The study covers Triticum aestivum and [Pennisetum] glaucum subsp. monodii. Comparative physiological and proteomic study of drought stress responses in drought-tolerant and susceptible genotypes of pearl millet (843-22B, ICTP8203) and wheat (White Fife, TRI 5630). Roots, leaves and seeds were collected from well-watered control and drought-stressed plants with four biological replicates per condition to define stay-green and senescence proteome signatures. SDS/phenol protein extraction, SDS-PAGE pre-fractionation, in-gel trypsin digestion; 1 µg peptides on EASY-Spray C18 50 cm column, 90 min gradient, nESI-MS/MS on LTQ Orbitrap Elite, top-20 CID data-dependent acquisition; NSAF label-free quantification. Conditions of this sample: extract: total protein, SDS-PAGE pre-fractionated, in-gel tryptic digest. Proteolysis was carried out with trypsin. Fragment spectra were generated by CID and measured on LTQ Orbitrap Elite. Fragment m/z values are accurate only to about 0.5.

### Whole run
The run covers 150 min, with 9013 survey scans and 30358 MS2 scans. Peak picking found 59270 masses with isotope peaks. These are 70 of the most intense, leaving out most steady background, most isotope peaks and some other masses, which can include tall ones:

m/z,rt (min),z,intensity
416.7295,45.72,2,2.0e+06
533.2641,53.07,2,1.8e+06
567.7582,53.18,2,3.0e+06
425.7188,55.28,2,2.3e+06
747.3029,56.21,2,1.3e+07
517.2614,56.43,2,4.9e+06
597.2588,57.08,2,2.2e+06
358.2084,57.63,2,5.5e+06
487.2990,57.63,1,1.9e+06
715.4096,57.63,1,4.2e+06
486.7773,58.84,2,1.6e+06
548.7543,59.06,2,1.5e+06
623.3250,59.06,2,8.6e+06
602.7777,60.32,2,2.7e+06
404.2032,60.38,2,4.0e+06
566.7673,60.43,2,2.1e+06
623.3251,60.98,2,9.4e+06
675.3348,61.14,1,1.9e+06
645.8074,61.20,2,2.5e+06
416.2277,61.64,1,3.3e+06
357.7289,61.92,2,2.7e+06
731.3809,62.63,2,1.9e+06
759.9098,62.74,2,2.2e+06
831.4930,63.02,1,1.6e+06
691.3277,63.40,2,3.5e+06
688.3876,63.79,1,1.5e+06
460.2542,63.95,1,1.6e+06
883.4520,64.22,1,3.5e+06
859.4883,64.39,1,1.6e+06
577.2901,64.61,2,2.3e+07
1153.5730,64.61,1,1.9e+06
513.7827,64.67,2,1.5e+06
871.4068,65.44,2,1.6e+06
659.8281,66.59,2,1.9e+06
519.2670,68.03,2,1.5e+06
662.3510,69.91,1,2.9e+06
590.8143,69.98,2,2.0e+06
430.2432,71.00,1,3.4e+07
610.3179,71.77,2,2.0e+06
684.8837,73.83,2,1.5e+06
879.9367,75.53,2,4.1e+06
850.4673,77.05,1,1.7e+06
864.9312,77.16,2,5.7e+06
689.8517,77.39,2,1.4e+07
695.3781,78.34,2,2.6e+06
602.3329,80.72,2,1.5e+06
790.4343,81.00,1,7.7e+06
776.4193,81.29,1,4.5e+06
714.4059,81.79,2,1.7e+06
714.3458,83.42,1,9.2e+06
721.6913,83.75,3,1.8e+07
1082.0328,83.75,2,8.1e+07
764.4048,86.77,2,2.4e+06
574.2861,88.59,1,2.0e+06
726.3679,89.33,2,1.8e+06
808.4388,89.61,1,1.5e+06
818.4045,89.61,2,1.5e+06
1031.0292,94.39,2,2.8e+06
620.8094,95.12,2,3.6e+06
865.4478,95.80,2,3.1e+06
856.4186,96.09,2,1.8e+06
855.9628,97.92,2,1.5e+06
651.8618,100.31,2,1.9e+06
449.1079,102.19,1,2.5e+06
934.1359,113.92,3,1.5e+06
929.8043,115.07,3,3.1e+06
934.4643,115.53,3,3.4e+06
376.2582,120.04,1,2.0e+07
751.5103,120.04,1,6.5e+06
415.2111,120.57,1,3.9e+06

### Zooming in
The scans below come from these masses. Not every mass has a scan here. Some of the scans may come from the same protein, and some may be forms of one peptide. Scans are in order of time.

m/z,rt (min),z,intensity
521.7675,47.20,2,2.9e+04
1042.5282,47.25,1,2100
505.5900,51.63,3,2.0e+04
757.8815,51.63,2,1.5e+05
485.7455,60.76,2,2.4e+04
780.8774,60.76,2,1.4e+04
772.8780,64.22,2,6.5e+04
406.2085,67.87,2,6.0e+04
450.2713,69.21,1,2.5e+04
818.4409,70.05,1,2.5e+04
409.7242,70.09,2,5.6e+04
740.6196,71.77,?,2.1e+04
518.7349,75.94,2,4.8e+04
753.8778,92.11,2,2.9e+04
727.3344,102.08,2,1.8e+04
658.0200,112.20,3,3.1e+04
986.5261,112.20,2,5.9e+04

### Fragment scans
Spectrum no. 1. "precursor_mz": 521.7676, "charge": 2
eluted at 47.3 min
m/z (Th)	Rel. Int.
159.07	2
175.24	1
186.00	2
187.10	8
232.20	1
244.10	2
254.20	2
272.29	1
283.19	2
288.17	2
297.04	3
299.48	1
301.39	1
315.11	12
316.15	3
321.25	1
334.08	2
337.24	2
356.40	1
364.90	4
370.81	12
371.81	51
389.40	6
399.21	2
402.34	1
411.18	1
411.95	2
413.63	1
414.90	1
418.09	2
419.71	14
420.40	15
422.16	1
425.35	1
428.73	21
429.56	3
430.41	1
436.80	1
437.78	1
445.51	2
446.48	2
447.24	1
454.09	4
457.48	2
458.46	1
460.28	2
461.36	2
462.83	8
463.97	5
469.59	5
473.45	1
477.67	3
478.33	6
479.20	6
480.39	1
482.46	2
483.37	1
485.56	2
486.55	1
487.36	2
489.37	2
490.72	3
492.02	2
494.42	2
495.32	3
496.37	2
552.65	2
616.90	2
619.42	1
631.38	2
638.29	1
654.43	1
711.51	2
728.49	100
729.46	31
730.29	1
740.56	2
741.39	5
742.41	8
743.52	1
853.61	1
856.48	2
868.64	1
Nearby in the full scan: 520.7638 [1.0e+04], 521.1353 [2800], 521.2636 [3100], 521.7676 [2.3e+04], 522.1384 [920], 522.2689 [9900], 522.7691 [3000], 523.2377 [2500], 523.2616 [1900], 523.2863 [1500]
Top candidate: DAQPNQTLR
Assignment confidence: 0.99
Source protein: Peroxidase (LOC123089495, A0A3B6IWQ1, Triticum aestivum)
Ions assigned: y_6 at 728.49 | y_6 13C at 729.46 | y_7++ at 428.73 | y_7-H2O++ at 419.71 | b_3 at 315.11 | b_2 at 187.10 | y_3 at 389.40 | y_6++ at 364.90 | b_3-H2O at 297.04 | y_6-NH3 at 711.51 | y_2 at 288.17

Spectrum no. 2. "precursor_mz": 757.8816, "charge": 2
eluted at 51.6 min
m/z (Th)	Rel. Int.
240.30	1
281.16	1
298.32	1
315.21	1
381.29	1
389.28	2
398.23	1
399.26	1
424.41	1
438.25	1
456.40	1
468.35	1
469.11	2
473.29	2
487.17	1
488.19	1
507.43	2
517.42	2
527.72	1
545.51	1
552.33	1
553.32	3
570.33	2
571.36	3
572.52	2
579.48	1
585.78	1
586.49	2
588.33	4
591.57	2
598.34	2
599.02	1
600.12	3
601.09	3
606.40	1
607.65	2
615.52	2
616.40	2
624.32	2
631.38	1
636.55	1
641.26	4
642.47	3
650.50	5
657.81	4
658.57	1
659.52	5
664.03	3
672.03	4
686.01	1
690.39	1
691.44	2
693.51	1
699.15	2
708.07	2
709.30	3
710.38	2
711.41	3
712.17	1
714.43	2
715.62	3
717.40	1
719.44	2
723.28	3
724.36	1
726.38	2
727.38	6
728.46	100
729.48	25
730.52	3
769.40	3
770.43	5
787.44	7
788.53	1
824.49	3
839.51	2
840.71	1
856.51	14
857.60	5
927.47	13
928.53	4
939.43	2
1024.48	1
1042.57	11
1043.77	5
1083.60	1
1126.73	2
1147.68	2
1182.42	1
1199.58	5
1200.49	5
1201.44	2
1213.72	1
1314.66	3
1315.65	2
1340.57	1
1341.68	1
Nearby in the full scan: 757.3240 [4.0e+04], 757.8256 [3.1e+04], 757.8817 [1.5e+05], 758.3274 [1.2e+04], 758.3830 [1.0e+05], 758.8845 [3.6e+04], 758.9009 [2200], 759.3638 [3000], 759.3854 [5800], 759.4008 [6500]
Compared with scan 1, this peptide measures about 472.23 Da heavier. Recurring here: that scan's y_3 and y_6. Moved by the same mass: that scan's b_3 to 787.44 (b_7 here).
Top candidate: [+43.0058]-TAEKDAQPNQTLR
Assignment confidence: 0.50
Other possibilities: TAEK[+43.0058]DAQPNQTLR (0.35); another sequence or form (0.15)
Source protein: Peroxidase (LOC123089495, A0A3B6IWQ1, Triticum aestivum)
Ions assigned (best match): y_6 at 728.46 | y_6 13C at 729.48 | y_7 at 856.51 | y_8 at 927.47 | y_9 at 1042.57 | b_7 at 787.44 | a_11 at 1199.58 | y_7 13C at 857.60 | y_11++ at 650.50 | b_7-NH3 at 770.43 | b_6-H2O at 641.26 | y_8 13C at 928.53 | b_5 at 588.33 | b_5-NH3 at 571.36 | b_7-H2O at 769.40 | y_6-NH3 at 711.41 | y_3 at 389.28 | y_7-NH3 at 839.51 | b_5-H2O at 570.33 | b_7 13C at 788.53

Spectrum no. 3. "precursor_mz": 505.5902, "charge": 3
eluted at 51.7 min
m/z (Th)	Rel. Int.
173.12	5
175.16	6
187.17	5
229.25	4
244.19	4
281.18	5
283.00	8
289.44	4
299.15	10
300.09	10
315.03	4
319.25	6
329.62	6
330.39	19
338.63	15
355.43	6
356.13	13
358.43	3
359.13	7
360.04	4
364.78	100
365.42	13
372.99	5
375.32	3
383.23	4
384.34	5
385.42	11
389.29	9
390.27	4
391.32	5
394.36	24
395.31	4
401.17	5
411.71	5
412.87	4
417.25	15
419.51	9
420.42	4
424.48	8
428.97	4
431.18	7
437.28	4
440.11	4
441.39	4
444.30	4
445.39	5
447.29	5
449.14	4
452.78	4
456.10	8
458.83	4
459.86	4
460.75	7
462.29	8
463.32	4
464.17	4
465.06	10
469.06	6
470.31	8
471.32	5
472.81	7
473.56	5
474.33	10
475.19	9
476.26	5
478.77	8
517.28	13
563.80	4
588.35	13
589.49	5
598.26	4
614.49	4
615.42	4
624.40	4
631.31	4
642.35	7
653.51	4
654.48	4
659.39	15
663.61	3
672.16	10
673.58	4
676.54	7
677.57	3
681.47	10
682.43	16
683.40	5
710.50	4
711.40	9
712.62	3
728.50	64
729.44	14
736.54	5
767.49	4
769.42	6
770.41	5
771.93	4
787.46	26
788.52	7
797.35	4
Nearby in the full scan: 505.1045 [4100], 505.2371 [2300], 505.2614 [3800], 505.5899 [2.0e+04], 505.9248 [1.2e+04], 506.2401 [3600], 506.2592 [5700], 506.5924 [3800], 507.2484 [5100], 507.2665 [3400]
Top candidate: unassigned

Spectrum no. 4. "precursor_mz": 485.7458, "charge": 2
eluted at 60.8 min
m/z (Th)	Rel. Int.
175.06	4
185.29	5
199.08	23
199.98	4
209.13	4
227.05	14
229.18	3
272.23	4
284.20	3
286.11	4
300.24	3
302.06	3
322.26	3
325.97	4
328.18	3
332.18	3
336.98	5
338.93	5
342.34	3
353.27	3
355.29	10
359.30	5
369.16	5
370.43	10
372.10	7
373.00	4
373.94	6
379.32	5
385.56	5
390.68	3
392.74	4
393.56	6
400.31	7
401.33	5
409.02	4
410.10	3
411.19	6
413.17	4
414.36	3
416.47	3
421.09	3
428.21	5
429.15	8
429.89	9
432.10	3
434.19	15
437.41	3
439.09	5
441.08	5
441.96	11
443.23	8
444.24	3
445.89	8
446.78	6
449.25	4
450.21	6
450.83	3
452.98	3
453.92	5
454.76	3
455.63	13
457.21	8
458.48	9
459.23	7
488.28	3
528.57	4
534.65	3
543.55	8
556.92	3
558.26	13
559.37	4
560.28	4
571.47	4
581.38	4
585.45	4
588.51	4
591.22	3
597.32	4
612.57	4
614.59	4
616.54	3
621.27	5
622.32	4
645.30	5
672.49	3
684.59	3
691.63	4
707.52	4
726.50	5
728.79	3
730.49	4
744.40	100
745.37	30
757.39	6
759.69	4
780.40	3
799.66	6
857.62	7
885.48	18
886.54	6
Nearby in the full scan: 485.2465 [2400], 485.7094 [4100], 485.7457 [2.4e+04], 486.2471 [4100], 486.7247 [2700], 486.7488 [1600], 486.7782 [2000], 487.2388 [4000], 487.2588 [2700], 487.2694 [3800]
Top candidate: unidentified

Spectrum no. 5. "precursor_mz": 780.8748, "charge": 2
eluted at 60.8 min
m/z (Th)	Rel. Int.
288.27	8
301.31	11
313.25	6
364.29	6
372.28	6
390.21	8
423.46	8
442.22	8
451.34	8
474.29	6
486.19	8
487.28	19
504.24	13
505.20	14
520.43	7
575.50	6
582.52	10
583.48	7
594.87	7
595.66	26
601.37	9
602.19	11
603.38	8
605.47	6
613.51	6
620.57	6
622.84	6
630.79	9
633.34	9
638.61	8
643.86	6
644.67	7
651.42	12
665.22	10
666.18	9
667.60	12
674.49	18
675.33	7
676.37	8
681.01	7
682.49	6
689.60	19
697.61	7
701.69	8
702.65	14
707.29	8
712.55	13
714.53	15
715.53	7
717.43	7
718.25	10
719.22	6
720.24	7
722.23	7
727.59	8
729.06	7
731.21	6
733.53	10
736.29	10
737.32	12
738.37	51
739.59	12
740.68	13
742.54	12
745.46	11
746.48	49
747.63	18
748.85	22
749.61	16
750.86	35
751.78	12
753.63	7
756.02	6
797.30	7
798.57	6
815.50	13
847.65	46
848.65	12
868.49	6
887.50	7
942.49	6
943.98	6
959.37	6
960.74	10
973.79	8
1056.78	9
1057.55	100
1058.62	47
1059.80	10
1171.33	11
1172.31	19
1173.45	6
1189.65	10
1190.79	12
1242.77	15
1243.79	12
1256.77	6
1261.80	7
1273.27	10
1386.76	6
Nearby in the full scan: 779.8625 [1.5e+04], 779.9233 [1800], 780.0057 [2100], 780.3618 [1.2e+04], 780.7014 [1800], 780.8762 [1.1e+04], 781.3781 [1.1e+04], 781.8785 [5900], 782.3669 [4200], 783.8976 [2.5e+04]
Top candidate: M[+15.9949]GNANPLTGSQGEIR
Assignment confidence: 0.99
Source protein: Peroxidase (LOC123089495, A0A3B6IWQ1, Triticum aestivum)
Ions assigned: y_10 at 1057.55 | y_7 at 746.48 | y_10 13C at 1058.62 | y_8 at 847.65 | b_5-NH3 at 487.28 | y_6 at 689.60 | y_7 13C at 747.63 | y_12 at 1242.77 | b_7 at 714.53 | b_5 at 504.24 | b_8 at 815.50 | y_8 13C at 848.65 | y_12 13C at 1243.79 | y_5 at 602.19 | b_3-H2O at 301.31 | y_9 at 960.74 | b_6 at 601.37 | y_2 at 288.27 | b_4 at 390.21 | b_5-H2O at 486.19 | b_7 13C at 715.53 | b_8-NH3 at 798.57 | b_4-H2O at 372.28 | y_4 at 474.29 | b_10 at 959.37 | b_13-NH3 at 1256.77 | b_14 at 1386.76

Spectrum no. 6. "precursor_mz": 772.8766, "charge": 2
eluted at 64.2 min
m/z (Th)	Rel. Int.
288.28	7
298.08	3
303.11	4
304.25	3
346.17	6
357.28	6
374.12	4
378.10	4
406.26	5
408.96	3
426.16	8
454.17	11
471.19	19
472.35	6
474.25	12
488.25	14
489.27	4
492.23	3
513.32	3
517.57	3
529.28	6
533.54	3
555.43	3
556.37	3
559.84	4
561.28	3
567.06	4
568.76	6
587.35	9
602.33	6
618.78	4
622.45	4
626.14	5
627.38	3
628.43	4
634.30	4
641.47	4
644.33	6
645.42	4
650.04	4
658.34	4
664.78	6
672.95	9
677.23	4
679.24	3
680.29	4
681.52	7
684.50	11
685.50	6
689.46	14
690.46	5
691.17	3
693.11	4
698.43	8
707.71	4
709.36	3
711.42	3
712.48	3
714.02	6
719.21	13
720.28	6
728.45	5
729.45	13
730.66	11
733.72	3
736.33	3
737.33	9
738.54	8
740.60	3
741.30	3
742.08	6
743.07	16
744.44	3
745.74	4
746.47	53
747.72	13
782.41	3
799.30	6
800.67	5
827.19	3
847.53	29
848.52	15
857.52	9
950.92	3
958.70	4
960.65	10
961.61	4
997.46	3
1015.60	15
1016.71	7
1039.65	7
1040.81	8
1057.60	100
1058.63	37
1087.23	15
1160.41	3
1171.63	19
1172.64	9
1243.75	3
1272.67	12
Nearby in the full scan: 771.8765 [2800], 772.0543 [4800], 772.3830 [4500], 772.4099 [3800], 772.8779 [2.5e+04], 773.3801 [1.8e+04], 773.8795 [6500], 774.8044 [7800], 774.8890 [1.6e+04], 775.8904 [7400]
Compared with scan 5, this peptide measures about 16.00 Da lighter. The peaks in common include that scan's y_2, y_4, y_5, y_6, y_7, y_8, y_9 and y_10. Moved by the same mass: that scan's b_4 to 374.12, b_5 to 488.25, b_7 to 698.43.
Top candidate: MGNANPLTGSQGEIR
Assignment confidence: 0.99
Source protein: Peroxidase (LOC123089495, A0A3B6IWQ1, Triticum aestivum)
Ions assigned: y_10 at 1057.60 | y_7 at 746.47 | y_10 13C at 1058.63 | y_8 at 847.53 | b_5-NH3 at 471.19 | y_11 at 1171.63 | y_8 13C at 848.52 | y_6 at 689.46 | b_5 at 488.25 | y_7-NH3 at 729.45 | y_4 at 474.25 | y_9 at 960.65 | y_11 13C at 1172.64 | b_7 at 698.43 | y_10-H2O at 1039.65 | y_2 at 288.28 | b_4-NH3 at 357.28 | b_5-NH3 13C at 472.35 | y_5 at 602.33 | a_4 at 346.17 | y_7-H2O at 728.45 | y_6 13C at 690.46 | y_9 13C at 961.61 | b_4 at 374.12 | b_5 13C at 489.27 | b_7-H2O at 680.29 | b_3 at 303.11 | b_8-NH3 at 782.41

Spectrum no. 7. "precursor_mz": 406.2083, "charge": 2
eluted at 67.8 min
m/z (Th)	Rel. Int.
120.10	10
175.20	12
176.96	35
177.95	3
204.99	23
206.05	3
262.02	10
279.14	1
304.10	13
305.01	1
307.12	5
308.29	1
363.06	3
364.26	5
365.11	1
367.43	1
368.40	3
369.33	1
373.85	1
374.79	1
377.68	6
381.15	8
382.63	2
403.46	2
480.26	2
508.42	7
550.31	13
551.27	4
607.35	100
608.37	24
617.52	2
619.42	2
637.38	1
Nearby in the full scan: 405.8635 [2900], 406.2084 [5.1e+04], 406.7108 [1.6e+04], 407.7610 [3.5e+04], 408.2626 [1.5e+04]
Top candidate: GFGFVER
Assignment confidence: 0.99
Source protein: Peroxidase (LOC123089495, A0A3B6IWQ1, Triticum aestivum)
Ions assigned: y_5 at 607.35 | a_2 at 176.96 | y_5 13C at 608.37 | b_2 at 204.99 | y_4 at 550.31 | y_2 at 304.10 | y_1 at 175.20 | b_3 at 262.02 | imm(F) at 120.10 | a_4 at 381.15 | b_5 at 508.42 | y_6++ at 377.68 | y_4 13C at 551.27

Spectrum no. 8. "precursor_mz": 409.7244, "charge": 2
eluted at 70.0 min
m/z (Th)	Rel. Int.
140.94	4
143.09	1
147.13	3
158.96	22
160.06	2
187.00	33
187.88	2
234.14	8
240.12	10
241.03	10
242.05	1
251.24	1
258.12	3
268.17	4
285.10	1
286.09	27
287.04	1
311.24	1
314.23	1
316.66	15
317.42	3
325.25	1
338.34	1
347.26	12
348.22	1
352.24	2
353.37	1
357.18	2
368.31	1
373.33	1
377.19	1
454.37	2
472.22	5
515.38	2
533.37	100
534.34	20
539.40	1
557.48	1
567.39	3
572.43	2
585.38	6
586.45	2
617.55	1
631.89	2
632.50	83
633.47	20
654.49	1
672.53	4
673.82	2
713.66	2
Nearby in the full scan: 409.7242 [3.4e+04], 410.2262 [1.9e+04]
Top candidate: DAVWLSK
Assignment confidence: 0.99
Source protein: Peroxidase (LOC123089495, A0A3B6IWQ1, Triticum aestivum)
Ions assigned: y_4 at 533.37 | y_5 at 632.50 | b_2 at 187.00 | b_3 at 286.09 | y_4 13C at 534.34 | y_5 13C at 633.47 | y_5++ at 316.66 | y_3 at 347.26 | y_2 at 234.14 | b_5 at 585.38 | b_4 at 472.22 | b_6 at 672.53 | b_3-H2O at 268.17 | b_5-H2O at 567.39 | a_3 at 258.12 | y_1 at 147.13 | y_6++ at 352.24 | b_4-H2O at 454.37 | b_5 13C at 586.45

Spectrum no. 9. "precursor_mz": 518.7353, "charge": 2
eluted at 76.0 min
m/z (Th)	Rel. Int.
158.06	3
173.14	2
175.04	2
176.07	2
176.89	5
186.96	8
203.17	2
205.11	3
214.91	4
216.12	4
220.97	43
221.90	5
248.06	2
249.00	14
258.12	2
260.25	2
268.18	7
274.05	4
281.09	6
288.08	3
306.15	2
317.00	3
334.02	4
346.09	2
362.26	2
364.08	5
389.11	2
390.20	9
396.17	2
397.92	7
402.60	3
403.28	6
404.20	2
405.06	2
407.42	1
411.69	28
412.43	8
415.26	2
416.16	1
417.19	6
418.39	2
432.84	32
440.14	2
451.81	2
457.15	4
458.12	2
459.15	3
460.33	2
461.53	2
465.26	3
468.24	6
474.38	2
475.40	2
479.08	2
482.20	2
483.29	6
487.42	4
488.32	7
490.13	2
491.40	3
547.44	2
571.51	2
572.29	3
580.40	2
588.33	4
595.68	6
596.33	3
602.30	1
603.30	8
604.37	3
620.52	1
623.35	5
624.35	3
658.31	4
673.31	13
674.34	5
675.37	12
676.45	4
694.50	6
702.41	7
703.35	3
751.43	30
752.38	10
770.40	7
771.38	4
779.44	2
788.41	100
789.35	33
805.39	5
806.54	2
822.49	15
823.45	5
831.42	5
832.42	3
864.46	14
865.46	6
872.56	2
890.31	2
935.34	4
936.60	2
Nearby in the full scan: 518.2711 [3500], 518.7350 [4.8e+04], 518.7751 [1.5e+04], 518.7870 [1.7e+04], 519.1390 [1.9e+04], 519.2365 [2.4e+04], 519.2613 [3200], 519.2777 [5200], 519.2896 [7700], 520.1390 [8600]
Top candidate: TFDTDYFK
Assignment confidence: 0.90
Source protein: Peroxidase (LOC123089495, A0A3B6IWQ1, Triticum aestivum)
Ions assigned: y_6 at 788.41 | a_2 at 220.97 | y_6 13C at 789.35 | b_2 at 249.00 | y_5 at 673.31 | y_6-H2O at 770.40 | y_5 13C at 674.34 | b_3 at 364.08 | y_7 at 935.34 | y_3 at 457.15 | y_4 at 572.29 | b_4 at 465.26 | b_3-H2O at 346.09

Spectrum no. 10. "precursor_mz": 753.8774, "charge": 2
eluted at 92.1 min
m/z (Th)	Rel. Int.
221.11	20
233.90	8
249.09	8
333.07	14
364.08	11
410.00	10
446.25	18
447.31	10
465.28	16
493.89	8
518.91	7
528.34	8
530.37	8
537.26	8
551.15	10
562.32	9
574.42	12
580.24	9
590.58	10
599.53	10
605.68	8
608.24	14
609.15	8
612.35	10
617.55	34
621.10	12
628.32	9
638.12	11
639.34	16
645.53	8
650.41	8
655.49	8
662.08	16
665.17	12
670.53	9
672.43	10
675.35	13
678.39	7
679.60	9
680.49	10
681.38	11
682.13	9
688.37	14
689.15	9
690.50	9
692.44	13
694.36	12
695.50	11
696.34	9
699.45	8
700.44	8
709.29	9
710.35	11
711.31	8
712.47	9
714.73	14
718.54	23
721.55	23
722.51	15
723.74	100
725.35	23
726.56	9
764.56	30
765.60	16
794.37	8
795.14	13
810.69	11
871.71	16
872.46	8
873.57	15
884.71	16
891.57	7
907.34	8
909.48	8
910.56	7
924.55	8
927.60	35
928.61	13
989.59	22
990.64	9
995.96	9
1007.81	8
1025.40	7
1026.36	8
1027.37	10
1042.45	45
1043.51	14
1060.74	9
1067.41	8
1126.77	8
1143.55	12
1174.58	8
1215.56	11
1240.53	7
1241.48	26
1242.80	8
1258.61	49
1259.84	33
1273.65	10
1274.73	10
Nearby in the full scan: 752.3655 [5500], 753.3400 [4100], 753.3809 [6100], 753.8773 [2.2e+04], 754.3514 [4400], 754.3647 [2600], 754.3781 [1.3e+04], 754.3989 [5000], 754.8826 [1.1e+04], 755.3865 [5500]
Against scan 9, this peptide measures about 470.28 Da heavier. Recurring here: scan 9's b_2, b_3 and b_4. Shifted by that mass: that scan's y_3 to 927.60 (y_7 here), y_4 to 1042.45 (y_8 here), y_5 to 1143.55 (y_9 here), y_6 to 1258.61 (y_10 here).
Top candidate: TFDTDYFK[+43.0058]LVSK
Assignment confidence: 0.90
Source protein: Peroxidase (LOC123089495, A0A3B6IWQ1, Triticum aestivum)
Ions assigned: y_10 at 1258.61 | y_8 at 1042.45 | y_7 at 927.60 | y_5 at 617.55 | y_6 at 764.56 | b_6-H2O at 725.35 | a_2 at 221.11 | y_4 at 446.25 | b_4 at 465.28 | y_6 13C at 765.60 | y_3 at 333.07 | y_7 13C at 928.61 | y_9 at 1143.55 | b_3 at 364.08 | b_10 at 1273.65 | b_10 13C at 1274.73 | b_5-H2O at 562.32 | b_5 at 580.24 | b_2 at 249.09 | y_9-NH3 at 1126.77 | y_7-H2O at 909.48 | b_9 at 1174.58 | y_10-H2O at 1240.53

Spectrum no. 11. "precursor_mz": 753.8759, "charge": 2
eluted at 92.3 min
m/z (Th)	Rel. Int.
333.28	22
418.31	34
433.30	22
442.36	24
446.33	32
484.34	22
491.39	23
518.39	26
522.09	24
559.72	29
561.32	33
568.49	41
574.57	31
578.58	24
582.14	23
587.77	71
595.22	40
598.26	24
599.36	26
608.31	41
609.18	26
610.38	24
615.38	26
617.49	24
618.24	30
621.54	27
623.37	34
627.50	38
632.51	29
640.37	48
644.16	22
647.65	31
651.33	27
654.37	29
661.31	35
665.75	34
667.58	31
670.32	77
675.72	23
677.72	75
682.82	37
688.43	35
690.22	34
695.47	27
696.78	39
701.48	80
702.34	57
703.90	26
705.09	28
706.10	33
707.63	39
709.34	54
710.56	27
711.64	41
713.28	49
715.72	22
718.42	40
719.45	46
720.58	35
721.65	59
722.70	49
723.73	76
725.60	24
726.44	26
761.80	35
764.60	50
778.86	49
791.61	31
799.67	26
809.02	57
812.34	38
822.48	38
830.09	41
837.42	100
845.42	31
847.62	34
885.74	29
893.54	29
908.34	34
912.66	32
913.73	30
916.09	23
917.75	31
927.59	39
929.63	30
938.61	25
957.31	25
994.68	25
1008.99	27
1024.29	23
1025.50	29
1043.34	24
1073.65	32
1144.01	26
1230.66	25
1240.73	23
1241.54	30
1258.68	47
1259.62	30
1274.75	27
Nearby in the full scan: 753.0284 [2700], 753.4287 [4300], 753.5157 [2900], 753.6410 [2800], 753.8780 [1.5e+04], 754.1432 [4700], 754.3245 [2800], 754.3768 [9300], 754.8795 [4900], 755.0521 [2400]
Top candidate: TFDTDYFK[+43.0058]LVSK
Assignment confidence: 0.25
Other possibilities: TFDTDYFKLVSK[+43.0058] (0.15); another sequence or form (0.60)
Source protein: Peroxidase (LOC123089495, A0A3B6IWQ1, Triticum aestivum), if the peptide is right
Ions assigned (best match): y_6 at 764.60 | y_10 at 1258.68 | y_7 at 927.59 | y_4 at 446.33 | y_10 13C at 1259.62 | y_8-NH3 at 1025.50 | y_5-H2O at 599.36 | y_5 at 617.49 | b_8-H2O at 1043.34 | y_8++ at 522.09 | y_10-H2O at 1240.73 | y_3 at 333.28

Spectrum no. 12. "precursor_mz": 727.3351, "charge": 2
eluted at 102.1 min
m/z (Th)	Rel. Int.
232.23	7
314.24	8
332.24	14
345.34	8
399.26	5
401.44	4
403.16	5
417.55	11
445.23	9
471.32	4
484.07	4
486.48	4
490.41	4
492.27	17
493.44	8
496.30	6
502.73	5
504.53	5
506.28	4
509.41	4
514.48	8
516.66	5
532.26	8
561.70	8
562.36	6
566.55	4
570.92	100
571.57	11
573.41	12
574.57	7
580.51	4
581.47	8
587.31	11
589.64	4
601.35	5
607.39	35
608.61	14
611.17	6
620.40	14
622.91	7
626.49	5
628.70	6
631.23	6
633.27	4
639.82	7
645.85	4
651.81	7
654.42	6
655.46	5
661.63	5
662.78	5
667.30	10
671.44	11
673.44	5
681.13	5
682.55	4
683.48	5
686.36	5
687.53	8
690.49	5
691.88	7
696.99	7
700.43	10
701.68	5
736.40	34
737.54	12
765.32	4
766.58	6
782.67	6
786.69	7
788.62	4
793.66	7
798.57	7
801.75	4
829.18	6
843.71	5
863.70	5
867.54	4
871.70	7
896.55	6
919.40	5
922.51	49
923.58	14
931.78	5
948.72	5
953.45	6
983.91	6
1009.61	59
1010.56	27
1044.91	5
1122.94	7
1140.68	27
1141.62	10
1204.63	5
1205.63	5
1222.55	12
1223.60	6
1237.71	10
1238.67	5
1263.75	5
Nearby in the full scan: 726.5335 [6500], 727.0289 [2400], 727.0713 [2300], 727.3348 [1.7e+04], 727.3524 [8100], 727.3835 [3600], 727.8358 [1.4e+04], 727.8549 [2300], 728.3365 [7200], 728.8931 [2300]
Top candidate: TDDLSWEDFLGR
Assignment confidence: 0.99
Source protein: 4-coumarate--CoA ligase (CFC21_077519, A0A9R1HWH6, Triticum aestivum)
Ions assigned: y_8 at 1009.61 | y_7 at 922.51 | y_5 at 607.39 | y_6 at 736.40 | y_8 13C at 1010.56 | y_4 at 492.27 | y_7 13C at 923.58 | b_3 at 332.24 | b_10 at 1222.55 | y_6 13C at 737.54 | y_10 at 1237.71 | b_6-H2O at 700.43 | b_4 at 445.23 | y_3 at 345.34 | b_3-H2O at 314.24 | y_4 13C at 493.44 | b_5 at 532.26 | y_2 at 232.23 | b_10 13C at 1223.60 | b_10-H2O at 1204.63 | b_10-H2O 13C at 1205.63 | y_10 13C at 1238.67

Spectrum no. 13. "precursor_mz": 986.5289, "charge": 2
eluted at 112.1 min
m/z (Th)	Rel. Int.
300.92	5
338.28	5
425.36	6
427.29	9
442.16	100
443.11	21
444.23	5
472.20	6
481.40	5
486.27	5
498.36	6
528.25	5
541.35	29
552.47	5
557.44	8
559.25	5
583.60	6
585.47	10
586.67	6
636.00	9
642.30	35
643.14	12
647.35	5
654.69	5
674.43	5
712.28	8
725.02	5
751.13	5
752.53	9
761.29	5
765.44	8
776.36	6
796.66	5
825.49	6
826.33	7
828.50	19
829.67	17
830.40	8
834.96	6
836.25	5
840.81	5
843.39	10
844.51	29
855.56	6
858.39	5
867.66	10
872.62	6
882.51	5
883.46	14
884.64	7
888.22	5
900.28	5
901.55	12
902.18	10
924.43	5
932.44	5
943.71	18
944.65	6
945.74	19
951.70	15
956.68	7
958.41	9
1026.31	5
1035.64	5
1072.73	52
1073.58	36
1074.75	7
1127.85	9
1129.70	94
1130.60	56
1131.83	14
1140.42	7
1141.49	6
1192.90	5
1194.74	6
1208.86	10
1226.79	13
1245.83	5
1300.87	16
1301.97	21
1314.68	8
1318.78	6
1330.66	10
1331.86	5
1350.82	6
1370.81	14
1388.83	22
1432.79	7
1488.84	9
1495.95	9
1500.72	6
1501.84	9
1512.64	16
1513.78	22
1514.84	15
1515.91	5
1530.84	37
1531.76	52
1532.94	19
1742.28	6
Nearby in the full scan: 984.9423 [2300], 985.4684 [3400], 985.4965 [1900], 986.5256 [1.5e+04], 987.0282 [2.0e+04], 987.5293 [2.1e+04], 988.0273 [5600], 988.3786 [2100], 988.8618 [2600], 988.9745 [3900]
Against scan 8, this peptide measures about 1153.61 Da heavier. Recurring here: that scan's b_4 and b_5. Moved by the same mass: that scan's y_1 to 1300.87 (y_11 here).
Top candidate: DAVWLSK[+43.0058]GPFWTVPLGR
Assignment confidence: 0.90
Source protein: Peroxidase (LOC123089495, A0A3B6IWQ1, Triticum aestivum)
Ions assigned: y_4 at 442.16 | y_10 at 1129.70 | y_10 13C at 1130.60 | y_9 at 1072.73 | b_13 at 1530.84 | y_9 13C at 1073.58 | y_6 at 642.30 | y_5 at 541.35 | b_13-NH3 at 1513.78 | y_4 13C at 443.11 | y_7 at 828.50 | y_11 at 1300.87 | b_13-NH3 13C at 1514.84 | y_12-NH3 at 1370.81 | b_8-NH3 at 883.46 | y_6 13C at 643.14 | b_5 at 585.47 | b_11 at 1330.66 | b_7 at 843.39 | a_5 at 557.44 | b_8-NH3 13C at 884.64 | b_7-NH3 at 826.33 | b_4 at 472.20 | b_7-H2O at 825.49 | y_4-NH3 at 425.36 | b_8-H2O at 882.51 | y_13++ at 751.13 | b_11 13C at 1331.86

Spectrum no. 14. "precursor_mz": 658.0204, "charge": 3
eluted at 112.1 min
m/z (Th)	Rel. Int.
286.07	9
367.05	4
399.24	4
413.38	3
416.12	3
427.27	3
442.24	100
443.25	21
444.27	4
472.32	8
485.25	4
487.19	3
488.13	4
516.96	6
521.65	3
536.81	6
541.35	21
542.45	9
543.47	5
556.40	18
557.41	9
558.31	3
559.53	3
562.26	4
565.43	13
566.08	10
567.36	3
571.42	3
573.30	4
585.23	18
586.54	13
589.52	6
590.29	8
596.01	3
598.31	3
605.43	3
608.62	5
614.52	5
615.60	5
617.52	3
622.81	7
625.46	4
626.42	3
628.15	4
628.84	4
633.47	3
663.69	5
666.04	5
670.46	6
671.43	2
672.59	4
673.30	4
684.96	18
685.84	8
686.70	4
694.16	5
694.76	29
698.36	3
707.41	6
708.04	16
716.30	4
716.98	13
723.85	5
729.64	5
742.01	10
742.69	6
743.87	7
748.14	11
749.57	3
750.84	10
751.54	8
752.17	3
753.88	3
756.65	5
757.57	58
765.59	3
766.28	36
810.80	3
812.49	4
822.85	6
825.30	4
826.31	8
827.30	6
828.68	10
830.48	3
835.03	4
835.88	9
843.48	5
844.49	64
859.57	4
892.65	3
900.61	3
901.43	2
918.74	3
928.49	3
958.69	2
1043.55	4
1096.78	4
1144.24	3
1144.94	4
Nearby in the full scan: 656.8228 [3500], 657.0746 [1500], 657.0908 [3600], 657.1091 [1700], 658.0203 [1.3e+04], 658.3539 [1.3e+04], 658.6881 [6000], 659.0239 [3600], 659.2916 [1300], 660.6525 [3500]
The same neutral mass as scan 13, in a different charge state and at about the same time. The peaks in common include scan 13's b_5, b_7, y_4, y_5 and y_13++.
Top candidate: DAVWLSK[+43.0058]GPFWTVPLGR
Assignment confidence: 0.90
Source protein: Peroxidase (LOC123089495, A0A3B6IWQ1, Triticum aestivum)
Ions assigned: y_4 at 442.24 | b_13++ at 766.28 | y_12++ at 694.76 | y_4 13C at 443.25 | y_5 at 541.35 | y_10-H2O++ at 556.40 | b_5 at 585.23 | y_10++ at 565.43 | y_13-H2O++ at 742.01 | y_13++ at 750.84 | b_3 at 286.07 | y_5 13C at 542.45 | b_7-NH3 at 826.31 | y_9++ at 536.81 | b_7 at 843.48

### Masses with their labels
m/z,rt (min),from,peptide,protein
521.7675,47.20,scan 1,DAQPNQTLR,Peroxidase (A0A3B6IWQ1)
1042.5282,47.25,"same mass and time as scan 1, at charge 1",DAQPNQTLR,Peroxidase (A0A3B6IWQ1)
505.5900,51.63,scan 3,not assigned,-
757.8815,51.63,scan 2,[+43.0058]-TAEKDAQPNQTLR (site uncertain),Peroxidase (A0A3B6IWQ1)
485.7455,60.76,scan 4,not assigned,-
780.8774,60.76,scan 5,M[+15.9949]GNANPLTGSQGEIR,Peroxidase (A0A3B6IWQ1)
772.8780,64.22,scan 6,MGNANPLTGSQGEIR,Peroxidase (A0A3B6IWQ1)
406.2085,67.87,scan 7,GFGFVER,Peroxidase (A0A3B6IWQ1)
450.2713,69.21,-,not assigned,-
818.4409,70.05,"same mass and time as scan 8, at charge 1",DAVWLSK,Peroxidase (A0A3B6IWQ1)
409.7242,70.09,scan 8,DAVWLSK,Peroxidase (A0A3B6IWQ1)
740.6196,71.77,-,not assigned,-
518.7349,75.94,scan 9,TFDTDYFK,Peroxidase (A0A3B6IWQ1)
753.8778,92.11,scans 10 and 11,TFDTDYFK[+43.0058]LVSK,Peroxidase (A0A3B6IWQ1)
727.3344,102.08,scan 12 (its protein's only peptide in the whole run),TDDLSWEDFLGR,4-coumarate--CoA ligase (A0A9R1HWH6) (rests on one peptide)
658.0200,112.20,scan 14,DAVWLSK[+43.0058]GPFWTVPLGR,Peroxidase (A0A3B6IWQ1)
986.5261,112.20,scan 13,DAVWLSK[+43.0058]GPFWTVPLGR,Peroxidase (A0A3B6IWQ1)

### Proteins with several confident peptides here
- Scans 1, 2, 5, 6, 7, 8, 9, 10, 13 and 14: 8 peptides of Peroxidase (LOC123089495, A0A3B6IWQ1, Triticum aestivum). These scans cover residues 143-162, 187-203, 309-320 and 364-378 of its 386 residues. Scan 11 may belong here too.